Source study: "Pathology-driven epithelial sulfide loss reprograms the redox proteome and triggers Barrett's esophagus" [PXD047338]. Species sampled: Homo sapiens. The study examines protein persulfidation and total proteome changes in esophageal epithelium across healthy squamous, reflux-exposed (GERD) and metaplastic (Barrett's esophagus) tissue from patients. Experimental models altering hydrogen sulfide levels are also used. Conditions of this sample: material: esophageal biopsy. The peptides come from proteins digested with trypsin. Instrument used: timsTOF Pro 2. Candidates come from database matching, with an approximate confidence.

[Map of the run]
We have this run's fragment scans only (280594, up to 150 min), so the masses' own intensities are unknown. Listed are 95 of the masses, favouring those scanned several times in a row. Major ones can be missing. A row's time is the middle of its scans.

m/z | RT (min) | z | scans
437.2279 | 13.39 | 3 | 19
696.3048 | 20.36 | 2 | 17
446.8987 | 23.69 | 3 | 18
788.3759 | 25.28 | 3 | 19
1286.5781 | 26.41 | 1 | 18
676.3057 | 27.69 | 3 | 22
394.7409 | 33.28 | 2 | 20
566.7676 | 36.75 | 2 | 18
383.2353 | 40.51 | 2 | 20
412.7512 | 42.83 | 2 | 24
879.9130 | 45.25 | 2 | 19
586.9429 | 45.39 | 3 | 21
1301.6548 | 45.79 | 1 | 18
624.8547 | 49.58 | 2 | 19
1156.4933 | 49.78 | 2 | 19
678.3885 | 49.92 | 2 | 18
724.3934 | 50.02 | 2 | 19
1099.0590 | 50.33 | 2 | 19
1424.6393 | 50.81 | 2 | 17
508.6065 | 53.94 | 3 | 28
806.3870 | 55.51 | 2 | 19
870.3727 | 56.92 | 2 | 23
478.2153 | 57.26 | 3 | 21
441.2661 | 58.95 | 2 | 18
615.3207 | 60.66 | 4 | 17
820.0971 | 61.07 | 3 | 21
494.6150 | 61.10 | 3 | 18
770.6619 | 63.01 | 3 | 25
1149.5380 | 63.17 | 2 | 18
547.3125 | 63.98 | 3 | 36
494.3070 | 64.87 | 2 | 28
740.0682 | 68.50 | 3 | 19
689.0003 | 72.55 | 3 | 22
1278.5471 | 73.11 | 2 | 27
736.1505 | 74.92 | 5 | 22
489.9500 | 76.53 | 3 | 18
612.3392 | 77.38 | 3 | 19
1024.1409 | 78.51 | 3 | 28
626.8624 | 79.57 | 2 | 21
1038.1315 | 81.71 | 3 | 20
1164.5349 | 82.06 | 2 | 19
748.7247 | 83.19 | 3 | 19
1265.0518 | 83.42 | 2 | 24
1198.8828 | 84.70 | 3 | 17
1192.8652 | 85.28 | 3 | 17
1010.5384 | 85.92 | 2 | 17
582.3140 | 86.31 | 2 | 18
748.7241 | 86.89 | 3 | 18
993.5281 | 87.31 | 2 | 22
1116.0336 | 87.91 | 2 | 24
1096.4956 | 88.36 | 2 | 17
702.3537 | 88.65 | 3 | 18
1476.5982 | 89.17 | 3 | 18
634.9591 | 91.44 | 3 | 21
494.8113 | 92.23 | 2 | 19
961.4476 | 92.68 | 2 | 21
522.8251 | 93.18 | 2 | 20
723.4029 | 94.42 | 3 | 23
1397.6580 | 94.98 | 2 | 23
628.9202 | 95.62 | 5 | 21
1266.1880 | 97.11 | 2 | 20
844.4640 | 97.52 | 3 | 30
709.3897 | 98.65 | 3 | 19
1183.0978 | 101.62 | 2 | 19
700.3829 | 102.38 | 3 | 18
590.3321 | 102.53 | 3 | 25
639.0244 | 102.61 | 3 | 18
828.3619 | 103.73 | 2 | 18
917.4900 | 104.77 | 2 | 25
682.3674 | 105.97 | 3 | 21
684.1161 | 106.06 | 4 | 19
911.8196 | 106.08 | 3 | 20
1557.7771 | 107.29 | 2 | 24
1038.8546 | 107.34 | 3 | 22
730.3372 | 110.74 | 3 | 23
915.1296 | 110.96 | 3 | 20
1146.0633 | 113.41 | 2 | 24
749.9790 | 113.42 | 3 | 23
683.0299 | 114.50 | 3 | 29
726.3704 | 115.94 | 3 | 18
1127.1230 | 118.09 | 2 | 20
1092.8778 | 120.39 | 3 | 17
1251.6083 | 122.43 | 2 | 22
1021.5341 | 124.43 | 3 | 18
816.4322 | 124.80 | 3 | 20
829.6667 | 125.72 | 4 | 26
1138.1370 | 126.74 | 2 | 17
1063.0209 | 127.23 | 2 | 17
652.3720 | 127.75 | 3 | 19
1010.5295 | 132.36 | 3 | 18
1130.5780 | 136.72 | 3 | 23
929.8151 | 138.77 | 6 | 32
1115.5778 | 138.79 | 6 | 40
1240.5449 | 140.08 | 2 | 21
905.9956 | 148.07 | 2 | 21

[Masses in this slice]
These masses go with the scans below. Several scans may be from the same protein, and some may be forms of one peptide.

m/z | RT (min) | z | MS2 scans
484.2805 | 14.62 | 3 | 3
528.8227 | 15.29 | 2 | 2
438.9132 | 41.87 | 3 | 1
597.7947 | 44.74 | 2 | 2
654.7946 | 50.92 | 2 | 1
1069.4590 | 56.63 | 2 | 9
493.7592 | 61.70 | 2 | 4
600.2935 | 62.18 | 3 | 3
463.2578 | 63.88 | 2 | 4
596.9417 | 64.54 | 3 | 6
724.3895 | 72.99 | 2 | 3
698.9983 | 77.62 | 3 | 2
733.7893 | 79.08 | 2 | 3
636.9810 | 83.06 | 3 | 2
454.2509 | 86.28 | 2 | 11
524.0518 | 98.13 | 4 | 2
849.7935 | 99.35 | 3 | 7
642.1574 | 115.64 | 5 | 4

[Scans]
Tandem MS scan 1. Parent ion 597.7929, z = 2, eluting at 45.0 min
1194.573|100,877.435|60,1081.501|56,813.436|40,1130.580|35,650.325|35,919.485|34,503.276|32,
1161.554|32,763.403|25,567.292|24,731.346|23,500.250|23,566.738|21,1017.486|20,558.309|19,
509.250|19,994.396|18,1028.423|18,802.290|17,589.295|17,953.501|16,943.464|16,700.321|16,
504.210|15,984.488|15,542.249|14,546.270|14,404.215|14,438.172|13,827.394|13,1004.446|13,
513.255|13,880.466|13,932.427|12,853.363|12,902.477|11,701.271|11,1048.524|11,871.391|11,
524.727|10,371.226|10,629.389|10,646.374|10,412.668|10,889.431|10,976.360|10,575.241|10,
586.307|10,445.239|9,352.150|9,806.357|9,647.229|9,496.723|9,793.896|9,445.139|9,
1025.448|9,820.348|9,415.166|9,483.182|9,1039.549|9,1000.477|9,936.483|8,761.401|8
Fragment assignments: {"503.276": "y4", "650.325": "y5", "763.403": "y6", "877.435": "y7", "1081.501": "y9", "806.357": "b7", "371.226": "y3-H2O", "415.166": "b4-NH3", "984.488": "b9-CH4SO", "589.295": "prec-NH3^2", "504.210": "internal LM(+15.99)NE"}
Peptide: LGM(+15.99)NLM(+15.99)NELK
Conf.: very high
Protein: Tumor protein D53 (TPD52L1, Q16890)

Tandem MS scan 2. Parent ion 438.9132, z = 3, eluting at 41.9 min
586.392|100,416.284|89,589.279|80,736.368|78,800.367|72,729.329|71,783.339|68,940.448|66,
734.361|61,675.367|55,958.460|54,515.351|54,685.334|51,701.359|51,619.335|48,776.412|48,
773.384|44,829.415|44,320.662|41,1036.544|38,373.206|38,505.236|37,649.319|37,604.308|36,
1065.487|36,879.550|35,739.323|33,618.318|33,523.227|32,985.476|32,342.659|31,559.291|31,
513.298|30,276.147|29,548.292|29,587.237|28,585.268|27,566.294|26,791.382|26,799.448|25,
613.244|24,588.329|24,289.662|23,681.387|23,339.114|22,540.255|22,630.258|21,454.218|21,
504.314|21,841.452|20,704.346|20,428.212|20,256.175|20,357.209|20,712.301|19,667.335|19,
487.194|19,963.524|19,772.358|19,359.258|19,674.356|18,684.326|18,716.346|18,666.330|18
Fragment assignments: {"416.284": "y4", "515.351": "y5", "586.392": "y6", "630.258": "b5", "729.329": "b6", "800.367": "b7", "712.301": "b6-NH3", "736.368": "b7-CH4SO", "783.339": "b7-NH3"}
Peptide: DM(+15.99)RQT(-18.01)VAVGVIK
Conf.: very low
Not ruled out: D(-18.01)M(+15.99)RQTVAVGVIK [very low]
Protein: Elongation factor 1-alpha 1 (EEF1A1, P68104) (or a close relative), if the peptide is right

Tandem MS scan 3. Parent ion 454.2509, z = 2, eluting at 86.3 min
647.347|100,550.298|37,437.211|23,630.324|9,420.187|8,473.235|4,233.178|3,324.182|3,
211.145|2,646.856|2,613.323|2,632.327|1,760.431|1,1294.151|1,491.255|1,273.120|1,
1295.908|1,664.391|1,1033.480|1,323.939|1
Fragment assignments: {"437.211": "y3", "550.298": "y4", "647.347": "y5", "324.182": "y5^2", "760.431": "y6", "273.120": "y2-NH3", "420.187": "y3-NH3", "630.324": "y5-NH3", "211.145": "internal LP", "473.235": "internal PLFD"}
Peptide: FLPLFDR
Conf.: high
Protein: 10 kDa heat shock protein, mitochondrial (HSPE1, P61604)

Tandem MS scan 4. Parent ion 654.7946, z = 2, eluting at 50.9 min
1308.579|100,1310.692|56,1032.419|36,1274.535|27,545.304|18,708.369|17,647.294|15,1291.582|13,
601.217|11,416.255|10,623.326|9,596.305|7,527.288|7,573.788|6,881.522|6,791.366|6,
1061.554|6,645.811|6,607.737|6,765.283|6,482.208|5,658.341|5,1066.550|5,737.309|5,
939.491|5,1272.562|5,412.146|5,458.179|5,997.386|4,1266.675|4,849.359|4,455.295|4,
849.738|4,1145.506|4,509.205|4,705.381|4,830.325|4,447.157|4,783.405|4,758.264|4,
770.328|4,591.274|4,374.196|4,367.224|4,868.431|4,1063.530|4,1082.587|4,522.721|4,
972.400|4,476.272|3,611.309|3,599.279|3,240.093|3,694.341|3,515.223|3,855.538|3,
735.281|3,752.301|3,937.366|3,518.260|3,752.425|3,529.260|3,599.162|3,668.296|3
Fragment assignments: {"416.255": "y3", "545.304": "y4", "708.369": "y5", "1032.419": "y8", "1145.506": "y9", "601.217": "b5", "527.288": "y4-H2O", "830.325": "y6-NH3", "1308.579": "prec"}
Peptide: YLGQDYEQLR with an aluminium ion in place of three protons (+23.958 Da) (unlocalised)
Conf.: high
Protein: Calpain-1 catalytic subunit (CAPN1, P07384)

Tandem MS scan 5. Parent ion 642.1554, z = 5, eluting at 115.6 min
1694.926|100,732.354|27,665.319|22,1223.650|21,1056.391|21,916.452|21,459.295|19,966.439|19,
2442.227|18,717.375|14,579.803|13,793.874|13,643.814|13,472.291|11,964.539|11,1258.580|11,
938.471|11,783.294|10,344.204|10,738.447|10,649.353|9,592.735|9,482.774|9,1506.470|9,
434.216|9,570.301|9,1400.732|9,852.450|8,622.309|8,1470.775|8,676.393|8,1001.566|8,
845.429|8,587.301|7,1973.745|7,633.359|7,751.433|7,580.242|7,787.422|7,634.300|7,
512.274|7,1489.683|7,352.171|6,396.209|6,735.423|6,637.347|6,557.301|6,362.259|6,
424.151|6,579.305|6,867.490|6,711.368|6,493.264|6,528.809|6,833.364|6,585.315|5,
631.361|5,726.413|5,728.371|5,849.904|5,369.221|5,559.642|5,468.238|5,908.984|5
Fragment assignments: {"459.295": "y4", "845.429": "y7", "1223.650": "y11", "676.393": "y12^2", "1694.926": "y15", "665.319": "b5", "916.452": "b8", "579.305": "b10^2", "643.814": "b11^2", "852.450": "b8-CH4SO", "570.301": "b10-H2O^2", "424.151": "internal EFM(+15.99)", "468.238": "internal PIEQ", "472.291": "internal PFVK"}
Peptide: LKEFM(+15.99)PPGLQELIPFVKPAPIEQEPSKK
Conf.: high
Protein: Serine--tRNA ligase, cytoplasmic (SARS1, P49591)

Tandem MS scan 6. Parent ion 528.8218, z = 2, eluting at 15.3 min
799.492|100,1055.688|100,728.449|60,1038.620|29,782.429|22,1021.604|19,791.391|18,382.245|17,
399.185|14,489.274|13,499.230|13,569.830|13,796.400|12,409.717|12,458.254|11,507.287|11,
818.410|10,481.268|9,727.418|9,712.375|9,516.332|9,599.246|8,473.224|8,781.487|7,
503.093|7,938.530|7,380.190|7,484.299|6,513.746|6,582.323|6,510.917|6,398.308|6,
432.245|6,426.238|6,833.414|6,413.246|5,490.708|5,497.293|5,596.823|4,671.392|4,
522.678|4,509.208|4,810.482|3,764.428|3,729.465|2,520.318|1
Fragment assignments: {"799.492": "y8", "782.429": "b8", "781.487": "y8-H2O", "399.185": "b4-NH3", "764.428": "b8-H2O", "520.318": "prec-NH3^2", "382.245": "internal PGVK"}
Peptide: EKASLPGVKK
Conf.: low
Protein: Elongation factor 1-beta (EEF1B2, P24534), if the peptide is right

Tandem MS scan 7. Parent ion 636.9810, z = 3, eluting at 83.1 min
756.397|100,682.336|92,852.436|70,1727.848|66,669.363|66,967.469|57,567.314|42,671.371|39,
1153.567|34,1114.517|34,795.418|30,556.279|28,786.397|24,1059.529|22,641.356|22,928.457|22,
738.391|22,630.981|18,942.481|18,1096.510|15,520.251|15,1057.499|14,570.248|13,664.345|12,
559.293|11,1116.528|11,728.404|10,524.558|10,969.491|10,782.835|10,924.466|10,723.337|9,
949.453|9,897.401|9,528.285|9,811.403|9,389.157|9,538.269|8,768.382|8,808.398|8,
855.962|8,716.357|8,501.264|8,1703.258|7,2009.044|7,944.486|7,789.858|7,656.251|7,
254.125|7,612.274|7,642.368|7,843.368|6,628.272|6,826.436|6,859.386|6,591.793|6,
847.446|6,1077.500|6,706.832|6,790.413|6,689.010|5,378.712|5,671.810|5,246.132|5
Fragment assignments: {"567.314": "y5", "682.336": "y6", "795.418": "y7", "852.436": "y8", "967.469": "y9", "556.279": "b5", "669.363": "b6", "756.397": "b7", "942.481": "b8", "1057.499": "b9", "1114.517": "b10", "671.810": "b12^2", "1727.848": "b16", "949.453": "y9-H2O", "612.274": "y11-NH3^2", "254.125": "b2-NH3", "538.269": "b5-H2O", "738.391": "b7-H2O", "924.466": "b8-H2O", "520.251": "b9-H2O^2", "1096.510": "b10-H2O", "706.832": "b13-NH3^2", "528.285": "a5", "728.404": "a7", "630.981": "prec-H2O^3"}
Peptide: NRPTSISWDGLDSGKLY
Conf.: very high
Protein: Phosphatidylethanolamine-binding protein 1 (PEBP1, P30086)

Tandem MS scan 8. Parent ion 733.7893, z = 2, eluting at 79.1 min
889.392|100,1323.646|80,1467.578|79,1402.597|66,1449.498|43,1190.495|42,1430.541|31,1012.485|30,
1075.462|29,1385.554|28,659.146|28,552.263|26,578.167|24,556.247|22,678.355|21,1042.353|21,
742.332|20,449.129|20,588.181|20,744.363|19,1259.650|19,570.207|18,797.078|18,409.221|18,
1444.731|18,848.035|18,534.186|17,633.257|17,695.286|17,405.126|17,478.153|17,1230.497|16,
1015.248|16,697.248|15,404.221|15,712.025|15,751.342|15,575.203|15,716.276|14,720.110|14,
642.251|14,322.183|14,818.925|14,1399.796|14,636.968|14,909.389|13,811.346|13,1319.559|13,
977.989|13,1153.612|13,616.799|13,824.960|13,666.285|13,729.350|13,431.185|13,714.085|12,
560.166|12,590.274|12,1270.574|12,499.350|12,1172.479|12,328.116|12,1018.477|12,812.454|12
Fragment assignments: {"322.183": "y2", "409.221": "y3", "556.247": "y4", "742.332": "y5", "889.392": "y6", "1075.462": "y8", "1190.495": "y9", "1319.559": "y10", "449.129": "b4", "578.167": "b5", "1172.479": "y9-H2O", "560.166": "b5-H2O"}
Peptide: M(+15.99)EDGEFWM(+15.99)SFR
Conf.: very high
Protein: Calpain-1 catalytic subunit (CAPN1, P07384)

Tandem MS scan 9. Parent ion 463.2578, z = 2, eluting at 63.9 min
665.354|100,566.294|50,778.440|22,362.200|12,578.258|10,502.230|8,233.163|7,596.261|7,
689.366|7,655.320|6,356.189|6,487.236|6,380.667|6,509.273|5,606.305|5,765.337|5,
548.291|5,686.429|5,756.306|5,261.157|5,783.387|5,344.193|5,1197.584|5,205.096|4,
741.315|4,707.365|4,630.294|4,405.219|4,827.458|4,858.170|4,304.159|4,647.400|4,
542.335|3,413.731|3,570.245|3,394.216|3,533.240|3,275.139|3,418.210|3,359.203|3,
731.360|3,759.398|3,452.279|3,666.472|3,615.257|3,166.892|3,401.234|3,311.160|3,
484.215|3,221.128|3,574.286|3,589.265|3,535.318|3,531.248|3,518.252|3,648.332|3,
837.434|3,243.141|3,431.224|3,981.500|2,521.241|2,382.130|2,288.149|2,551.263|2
Fragment assignments: {"362.200": "y3", "509.273": "y4", "566.294": "y5", "778.440": "y7", "261.157": "b2", "665.354": "b6", "243.141": "y2-H2O", "344.193": "y3-H2O", "548.291": "y5-H2O", "275.139": "y5-NH3^2", "648.332": "y6-NH3", "233.163": "a2", "205.096": "internal GF"}
Peptide: FLVGFTNK
Conf.: very high
Protein: Translocon-associated protein subunit alpha (SSR1, P43307)

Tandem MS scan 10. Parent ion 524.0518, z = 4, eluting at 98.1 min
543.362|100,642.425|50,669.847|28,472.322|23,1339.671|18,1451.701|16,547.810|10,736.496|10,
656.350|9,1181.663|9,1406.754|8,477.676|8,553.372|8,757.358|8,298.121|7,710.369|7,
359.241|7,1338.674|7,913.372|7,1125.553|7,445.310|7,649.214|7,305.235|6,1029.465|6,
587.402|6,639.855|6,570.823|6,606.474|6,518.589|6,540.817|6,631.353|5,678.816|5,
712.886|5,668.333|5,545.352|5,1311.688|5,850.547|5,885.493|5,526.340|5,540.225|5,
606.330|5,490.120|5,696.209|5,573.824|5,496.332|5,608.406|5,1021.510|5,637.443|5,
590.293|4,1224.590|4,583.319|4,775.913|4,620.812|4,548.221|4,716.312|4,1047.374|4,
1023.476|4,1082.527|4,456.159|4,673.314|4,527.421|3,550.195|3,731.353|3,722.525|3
Fragment assignments: {"359.241": "y3", "472.322": "y4", "543.362": "y5", "642.425": "y6", "637.443": "b6", "736.496": "b7", "850.547": "b8", "547.810": "b10^2", "1338.674": "b12", "669.847": "b12^2", "775.913": "b14^2", "526.340": "y5-NH3", "1339.671": "y12-H2O"}
Peptide: KGKLPIVNEDDELVAIIAR
Conf.: very high
Protein: Inosine-5'-monophosphate dehydrogenase 2 (IMPDH2, P12268)

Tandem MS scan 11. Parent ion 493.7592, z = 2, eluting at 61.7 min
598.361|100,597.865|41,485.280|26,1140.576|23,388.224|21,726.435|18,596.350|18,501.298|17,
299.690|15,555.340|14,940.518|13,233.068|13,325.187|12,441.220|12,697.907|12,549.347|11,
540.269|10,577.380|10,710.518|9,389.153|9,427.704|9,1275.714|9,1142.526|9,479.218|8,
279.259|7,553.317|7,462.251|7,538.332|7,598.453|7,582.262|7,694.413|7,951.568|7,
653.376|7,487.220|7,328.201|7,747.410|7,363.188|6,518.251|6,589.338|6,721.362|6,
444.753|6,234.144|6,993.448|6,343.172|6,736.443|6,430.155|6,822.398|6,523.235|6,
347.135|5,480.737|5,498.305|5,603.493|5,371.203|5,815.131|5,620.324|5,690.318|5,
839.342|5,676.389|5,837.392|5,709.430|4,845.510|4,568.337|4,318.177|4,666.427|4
Fragment assignments: no assignments
Peptide: unidentified

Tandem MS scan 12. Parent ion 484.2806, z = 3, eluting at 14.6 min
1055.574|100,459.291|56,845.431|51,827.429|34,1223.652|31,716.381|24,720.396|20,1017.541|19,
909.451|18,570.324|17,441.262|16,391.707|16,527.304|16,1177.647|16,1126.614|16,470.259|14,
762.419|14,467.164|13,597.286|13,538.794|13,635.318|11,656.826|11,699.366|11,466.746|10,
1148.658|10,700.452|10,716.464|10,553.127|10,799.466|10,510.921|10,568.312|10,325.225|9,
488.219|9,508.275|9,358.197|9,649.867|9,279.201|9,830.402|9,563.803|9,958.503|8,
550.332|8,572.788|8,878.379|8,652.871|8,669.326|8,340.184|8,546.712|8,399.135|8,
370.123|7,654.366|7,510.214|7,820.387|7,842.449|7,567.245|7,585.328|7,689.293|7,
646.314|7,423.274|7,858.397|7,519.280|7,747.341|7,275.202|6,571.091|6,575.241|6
Relative to scan 5, the neutral mass is about 1755.92 Da lighter. The peaks in common include scan 5's y4, y7 and y11.
Fragment assignments: {"459.291": "y4", "716.381": "y6", "845.431": "y7", "958.503": "y8", "1055.574": "y9", "1126.614": "y10", "563.803": "y10^2", "1223.652": "y11", "325.225": "b3", "652.871": "b12^2", "570.324": "y5-H2O", "699.366": "y6-NH3", "827.429": "y7-H2O", "519.280": "y9-H2O^2", "340.184": "internal PIE", "508.275": "internal PAPIE", "597.286": "internal PIEQE"}
Peptide: VKPAPIEQEPSKK
Conf.: very high
Protein: Serine--tRNA ligase, cytoplasmic (SARS1, P49591)

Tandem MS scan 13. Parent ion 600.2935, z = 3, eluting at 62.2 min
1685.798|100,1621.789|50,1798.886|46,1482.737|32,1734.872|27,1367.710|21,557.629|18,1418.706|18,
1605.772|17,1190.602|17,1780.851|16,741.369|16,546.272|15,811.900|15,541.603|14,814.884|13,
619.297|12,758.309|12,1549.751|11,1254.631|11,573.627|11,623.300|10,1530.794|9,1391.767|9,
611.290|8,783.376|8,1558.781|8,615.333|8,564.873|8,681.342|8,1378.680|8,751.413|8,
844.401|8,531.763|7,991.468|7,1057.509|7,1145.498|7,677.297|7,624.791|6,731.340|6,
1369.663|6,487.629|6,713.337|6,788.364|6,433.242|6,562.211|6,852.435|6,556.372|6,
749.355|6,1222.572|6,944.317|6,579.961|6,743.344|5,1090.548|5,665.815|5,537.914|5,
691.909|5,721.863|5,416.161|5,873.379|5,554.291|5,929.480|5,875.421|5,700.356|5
Against scan 1, this peptide measures about 604.29 Da heavier. Shifted by that mass: scan 1's y5 to 1254.631 (y10 here), y6 to 1367.710 (y11 here), y9 to 1685.798 (y14 here).
Fragment assignments: {"751.413": "y6", "554.291": "y9^2", "1254.631": "y10", "1367.710": "y11", "741.369": "y12^2", "814.884": "y13^2", "1685.798": "y14", "783.376": "b13^2", "1090.548": "y9-NH3", "619.297": "y10-NH3^2", "1798.886": "prec"}
Peptide: LGM(+15.99)NLM(+15.99)NELKQNFSK
Conf.: very high
Protein: Tumor protein D53 (TPD52L1, Q16890)

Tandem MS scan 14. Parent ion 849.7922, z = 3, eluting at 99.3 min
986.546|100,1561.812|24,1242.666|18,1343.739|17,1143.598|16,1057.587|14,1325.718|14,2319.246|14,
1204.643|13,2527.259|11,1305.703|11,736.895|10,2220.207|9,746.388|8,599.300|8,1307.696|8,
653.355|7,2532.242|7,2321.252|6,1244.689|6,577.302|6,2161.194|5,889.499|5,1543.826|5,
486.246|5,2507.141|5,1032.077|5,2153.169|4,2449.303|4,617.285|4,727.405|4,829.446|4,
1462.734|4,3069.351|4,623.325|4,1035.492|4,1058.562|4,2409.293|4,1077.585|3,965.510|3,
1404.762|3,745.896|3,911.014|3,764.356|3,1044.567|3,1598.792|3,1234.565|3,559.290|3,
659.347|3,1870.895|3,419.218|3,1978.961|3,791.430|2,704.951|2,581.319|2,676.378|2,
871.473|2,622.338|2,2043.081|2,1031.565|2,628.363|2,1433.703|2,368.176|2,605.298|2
Fragment assignments: {"676.378": "y6", "889.499": "y8", "986.546": "y9", "1057.587": "y10", "1204.643": "y11", "1305.703": "y12", "653.355": "y12^2", "1404.762": "y13", "1031.565": "y19^2", "2161.194": "y20", "2319.246": "y22", "486.246": "b5", "1143.598": "b11", "1242.666": "b12", "1343.739": "b13", "745.896": "b14^2", "1561.812": "b15", "659.347": "y6-NH3", "871.473": "y8-H2O", "581.319": "b6-H2O", "1325.718": "b13-H2O", "736.895": "b14-H2O^2", "1543.826": "b15-H2O"}
Peptide: VETGVLKPGM(+31.99)VVTFAPVNVTTEVK
Conf.: very low
Protein: Elongation factor 1-alpha 1 (EEF1A1, P68104) (or a close relative), if the peptide is right

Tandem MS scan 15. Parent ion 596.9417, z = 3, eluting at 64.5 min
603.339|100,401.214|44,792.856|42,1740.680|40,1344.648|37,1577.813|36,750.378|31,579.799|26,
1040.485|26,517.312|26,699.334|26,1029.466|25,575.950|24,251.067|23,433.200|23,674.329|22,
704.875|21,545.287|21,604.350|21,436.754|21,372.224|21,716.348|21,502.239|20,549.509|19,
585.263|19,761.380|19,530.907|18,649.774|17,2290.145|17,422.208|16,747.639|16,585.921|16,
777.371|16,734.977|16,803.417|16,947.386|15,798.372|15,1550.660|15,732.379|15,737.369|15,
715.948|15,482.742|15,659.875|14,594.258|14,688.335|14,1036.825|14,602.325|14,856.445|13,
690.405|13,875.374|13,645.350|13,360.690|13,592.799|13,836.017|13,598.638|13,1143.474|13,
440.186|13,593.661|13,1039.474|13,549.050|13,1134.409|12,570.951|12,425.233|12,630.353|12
Fragment assignments: {"603.339": "y5", "750.378": "y6", "433.200": "y7^2", "517.312": "b4", "761.380": "b6", "1039.474": "b8", "732.379": "y6-H2O", "372.224": "b3-NH3", "649.774": "b10-NH3^2"}
Peptide: FKLQEDYDM(+15.99)ESVLR
Conf.: high
Protein: Serpin B9 (SERPINB9, P50453)

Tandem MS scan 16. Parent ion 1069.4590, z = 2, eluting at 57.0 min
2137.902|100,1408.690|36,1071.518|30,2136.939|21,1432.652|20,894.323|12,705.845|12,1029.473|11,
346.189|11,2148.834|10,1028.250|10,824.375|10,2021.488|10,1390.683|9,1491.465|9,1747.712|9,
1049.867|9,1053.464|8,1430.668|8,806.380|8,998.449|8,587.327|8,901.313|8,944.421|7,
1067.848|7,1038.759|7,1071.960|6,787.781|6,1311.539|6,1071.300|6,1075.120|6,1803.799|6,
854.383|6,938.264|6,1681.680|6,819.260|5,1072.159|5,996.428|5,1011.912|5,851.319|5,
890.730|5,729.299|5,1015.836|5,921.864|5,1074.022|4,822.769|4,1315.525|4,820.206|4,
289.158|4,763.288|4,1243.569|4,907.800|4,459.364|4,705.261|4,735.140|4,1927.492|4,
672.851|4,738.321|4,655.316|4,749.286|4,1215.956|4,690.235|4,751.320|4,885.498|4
Fragment assignments: no assignments
Peptide: no confident match

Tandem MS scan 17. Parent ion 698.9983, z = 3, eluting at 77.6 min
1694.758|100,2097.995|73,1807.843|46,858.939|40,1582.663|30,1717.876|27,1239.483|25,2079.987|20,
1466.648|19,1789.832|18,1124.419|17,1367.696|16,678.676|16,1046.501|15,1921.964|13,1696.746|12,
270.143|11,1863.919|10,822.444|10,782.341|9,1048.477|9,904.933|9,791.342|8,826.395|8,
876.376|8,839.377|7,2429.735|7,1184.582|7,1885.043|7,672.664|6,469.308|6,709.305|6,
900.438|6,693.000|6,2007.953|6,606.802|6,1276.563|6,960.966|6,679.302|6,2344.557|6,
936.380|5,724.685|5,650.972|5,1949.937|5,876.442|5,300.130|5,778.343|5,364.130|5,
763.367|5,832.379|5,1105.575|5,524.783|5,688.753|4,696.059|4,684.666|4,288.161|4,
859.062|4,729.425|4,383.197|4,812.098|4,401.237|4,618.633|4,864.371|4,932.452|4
Fragment assignments: {"1239.483": "y10", "1466.648": "y12", "791.342": "y13^2", "1694.758": "y14", "1807.843": "y15", "960.966": "y16^2", "2007.953": "y17", "401.237": "b4", "1124.419": "y9-H2O", "782.341": "y13-H2O^2", "839.377": "y14-NH3^2", "1789.832": "y15-H2O", "270.143": "b3-H2O", "693.000": "prec-H2O^3"}
Peptide: SSILLDVKPW(+31.99)DDETDMAK
Conf.: very low
Not ruled out: SSILLDVKPWDDETDM(+31.99)AK [very low]
Protein: Elongation factor 1-beta (EEF1B2, P24534), if the peptide is right

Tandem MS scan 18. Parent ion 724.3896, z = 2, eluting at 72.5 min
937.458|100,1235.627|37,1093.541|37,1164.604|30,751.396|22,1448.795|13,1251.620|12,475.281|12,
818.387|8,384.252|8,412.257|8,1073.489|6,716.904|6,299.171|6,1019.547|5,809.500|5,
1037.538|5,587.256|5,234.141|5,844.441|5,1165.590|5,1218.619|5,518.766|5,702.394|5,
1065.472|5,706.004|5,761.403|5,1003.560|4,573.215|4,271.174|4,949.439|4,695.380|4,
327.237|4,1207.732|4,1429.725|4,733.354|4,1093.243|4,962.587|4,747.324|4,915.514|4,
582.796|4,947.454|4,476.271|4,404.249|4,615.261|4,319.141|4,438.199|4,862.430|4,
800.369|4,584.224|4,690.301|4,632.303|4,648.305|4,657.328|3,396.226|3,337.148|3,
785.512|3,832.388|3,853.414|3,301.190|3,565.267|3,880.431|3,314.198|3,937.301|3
Fragment assignments: {"234.141": "y2", "404.249": "y4", "475.281": "y5", "751.396": "y7", "880.431": "y8", "937.458": "y9", "518.766": "y10^2", "1093.541": "y11", "1164.604": "y12", "582.796": "y12^2", "1235.627": "y13", "412.257": "b5", "844.441": "b9", "862.430": "y8-H2O", "1218.619": "y13-NH3", "299.171": "internal VAAG"}
Peptide: IVAAGVGEFEAGISK
Conf.: very high
Protein: Elongation factor 1-alpha 1 (EEF1A1, P68104) (or a close relative)

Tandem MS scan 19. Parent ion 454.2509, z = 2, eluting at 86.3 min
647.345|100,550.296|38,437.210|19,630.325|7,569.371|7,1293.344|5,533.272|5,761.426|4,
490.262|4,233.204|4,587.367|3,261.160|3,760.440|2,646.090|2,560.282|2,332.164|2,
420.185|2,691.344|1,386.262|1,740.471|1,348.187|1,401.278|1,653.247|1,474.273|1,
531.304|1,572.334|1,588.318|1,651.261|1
The same precursor as scan 3 and at about the same time. Shared peaks include that scan's y3, y4, y5 and y6.
Fragment assignments: {"437.210": "y3", "550.296": "y4", "647.345": "y5", "760.440": "y6", "261.160": "b2", "420.185": "y3-NH3", "533.272": "y4-NH3", "630.325": "y5-NH3"}
Peptide: FLPLFDR
Conf.: moderate
Protein: 10 kDa heat shock protein, mitochondrial (HSPE1, P61604), if the peptide is right

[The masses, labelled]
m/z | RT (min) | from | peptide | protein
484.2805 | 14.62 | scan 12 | VKPAPIEQEPSKK | SARS1
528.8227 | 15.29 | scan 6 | EKASLPGVKK (uncertain) | EEF1B2, if the peptide is right
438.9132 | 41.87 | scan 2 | DM(+15.99)RQT(-18.01)VAVGVIK (only a guess) | EEF1A1 (or a close relative), if the peptide is right
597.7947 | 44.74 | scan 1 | LGM(+15.99)NLM(+15.99)NELK | TPD52L1
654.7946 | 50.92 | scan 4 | YLGQDYEQLR and an aluminium ion in place of three protons (+23.958 Da), position not fixed by the fragments | CAPN1
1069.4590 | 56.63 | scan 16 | unknown | -
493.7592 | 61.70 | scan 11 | unknown | -
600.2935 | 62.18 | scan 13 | LGM(+15.99)NLM(+15.99)NELKQNFSK | TPD52L1
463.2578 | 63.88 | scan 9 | FLVGFTNK | SSR1
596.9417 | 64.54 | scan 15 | FKLQEDYDM(+15.99)ESVLR | SERPINB9
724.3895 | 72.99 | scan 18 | IVAAGVGEFEAGISK | EEF1A1 (or a close relative)
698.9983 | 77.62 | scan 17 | SSILLDVKPW(+31.99)DDETDMAK (only a guess) | EEF1B2, if the peptide is right
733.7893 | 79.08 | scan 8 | M(+15.99)EDGEFWM(+15.99)SFR | CAPN1
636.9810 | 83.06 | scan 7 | NRPTSISWDGLDSGKLY | PEBP1
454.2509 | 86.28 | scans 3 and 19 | FLPLFDR | HSPE1
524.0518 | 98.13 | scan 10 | KGKLPIVNEDDELVAIIAR | IMPDH2
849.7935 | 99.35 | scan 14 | VETGVLKPGM(+31.99)VVTFAPVNVTTEVK (only a guess) | EEF1A1 (or a close relative), if the peptide is right
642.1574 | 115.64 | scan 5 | LKEFM(+15.99)PPGLQELIPFVKPAPIEQEPSKK | SARS1

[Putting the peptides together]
- Scans 1 and 13: 2 peptides of Tumor protein D53 (TPD52L1, Q16890). These scans cover residues 71-85 of its 204 residues.
- Scans 4 and 8: 2 peptides of Calpain-1 catalytic subunit (CAPN1, P07384). These scans cover residues 37-46 and 329-339 of its 714 residues.
- Scans 5 and 12: 2 peptides of Serine--tRNA ligase, cytoplasmic (SARS1, P49591). These scans cover residues 456-483 of its 514 residues.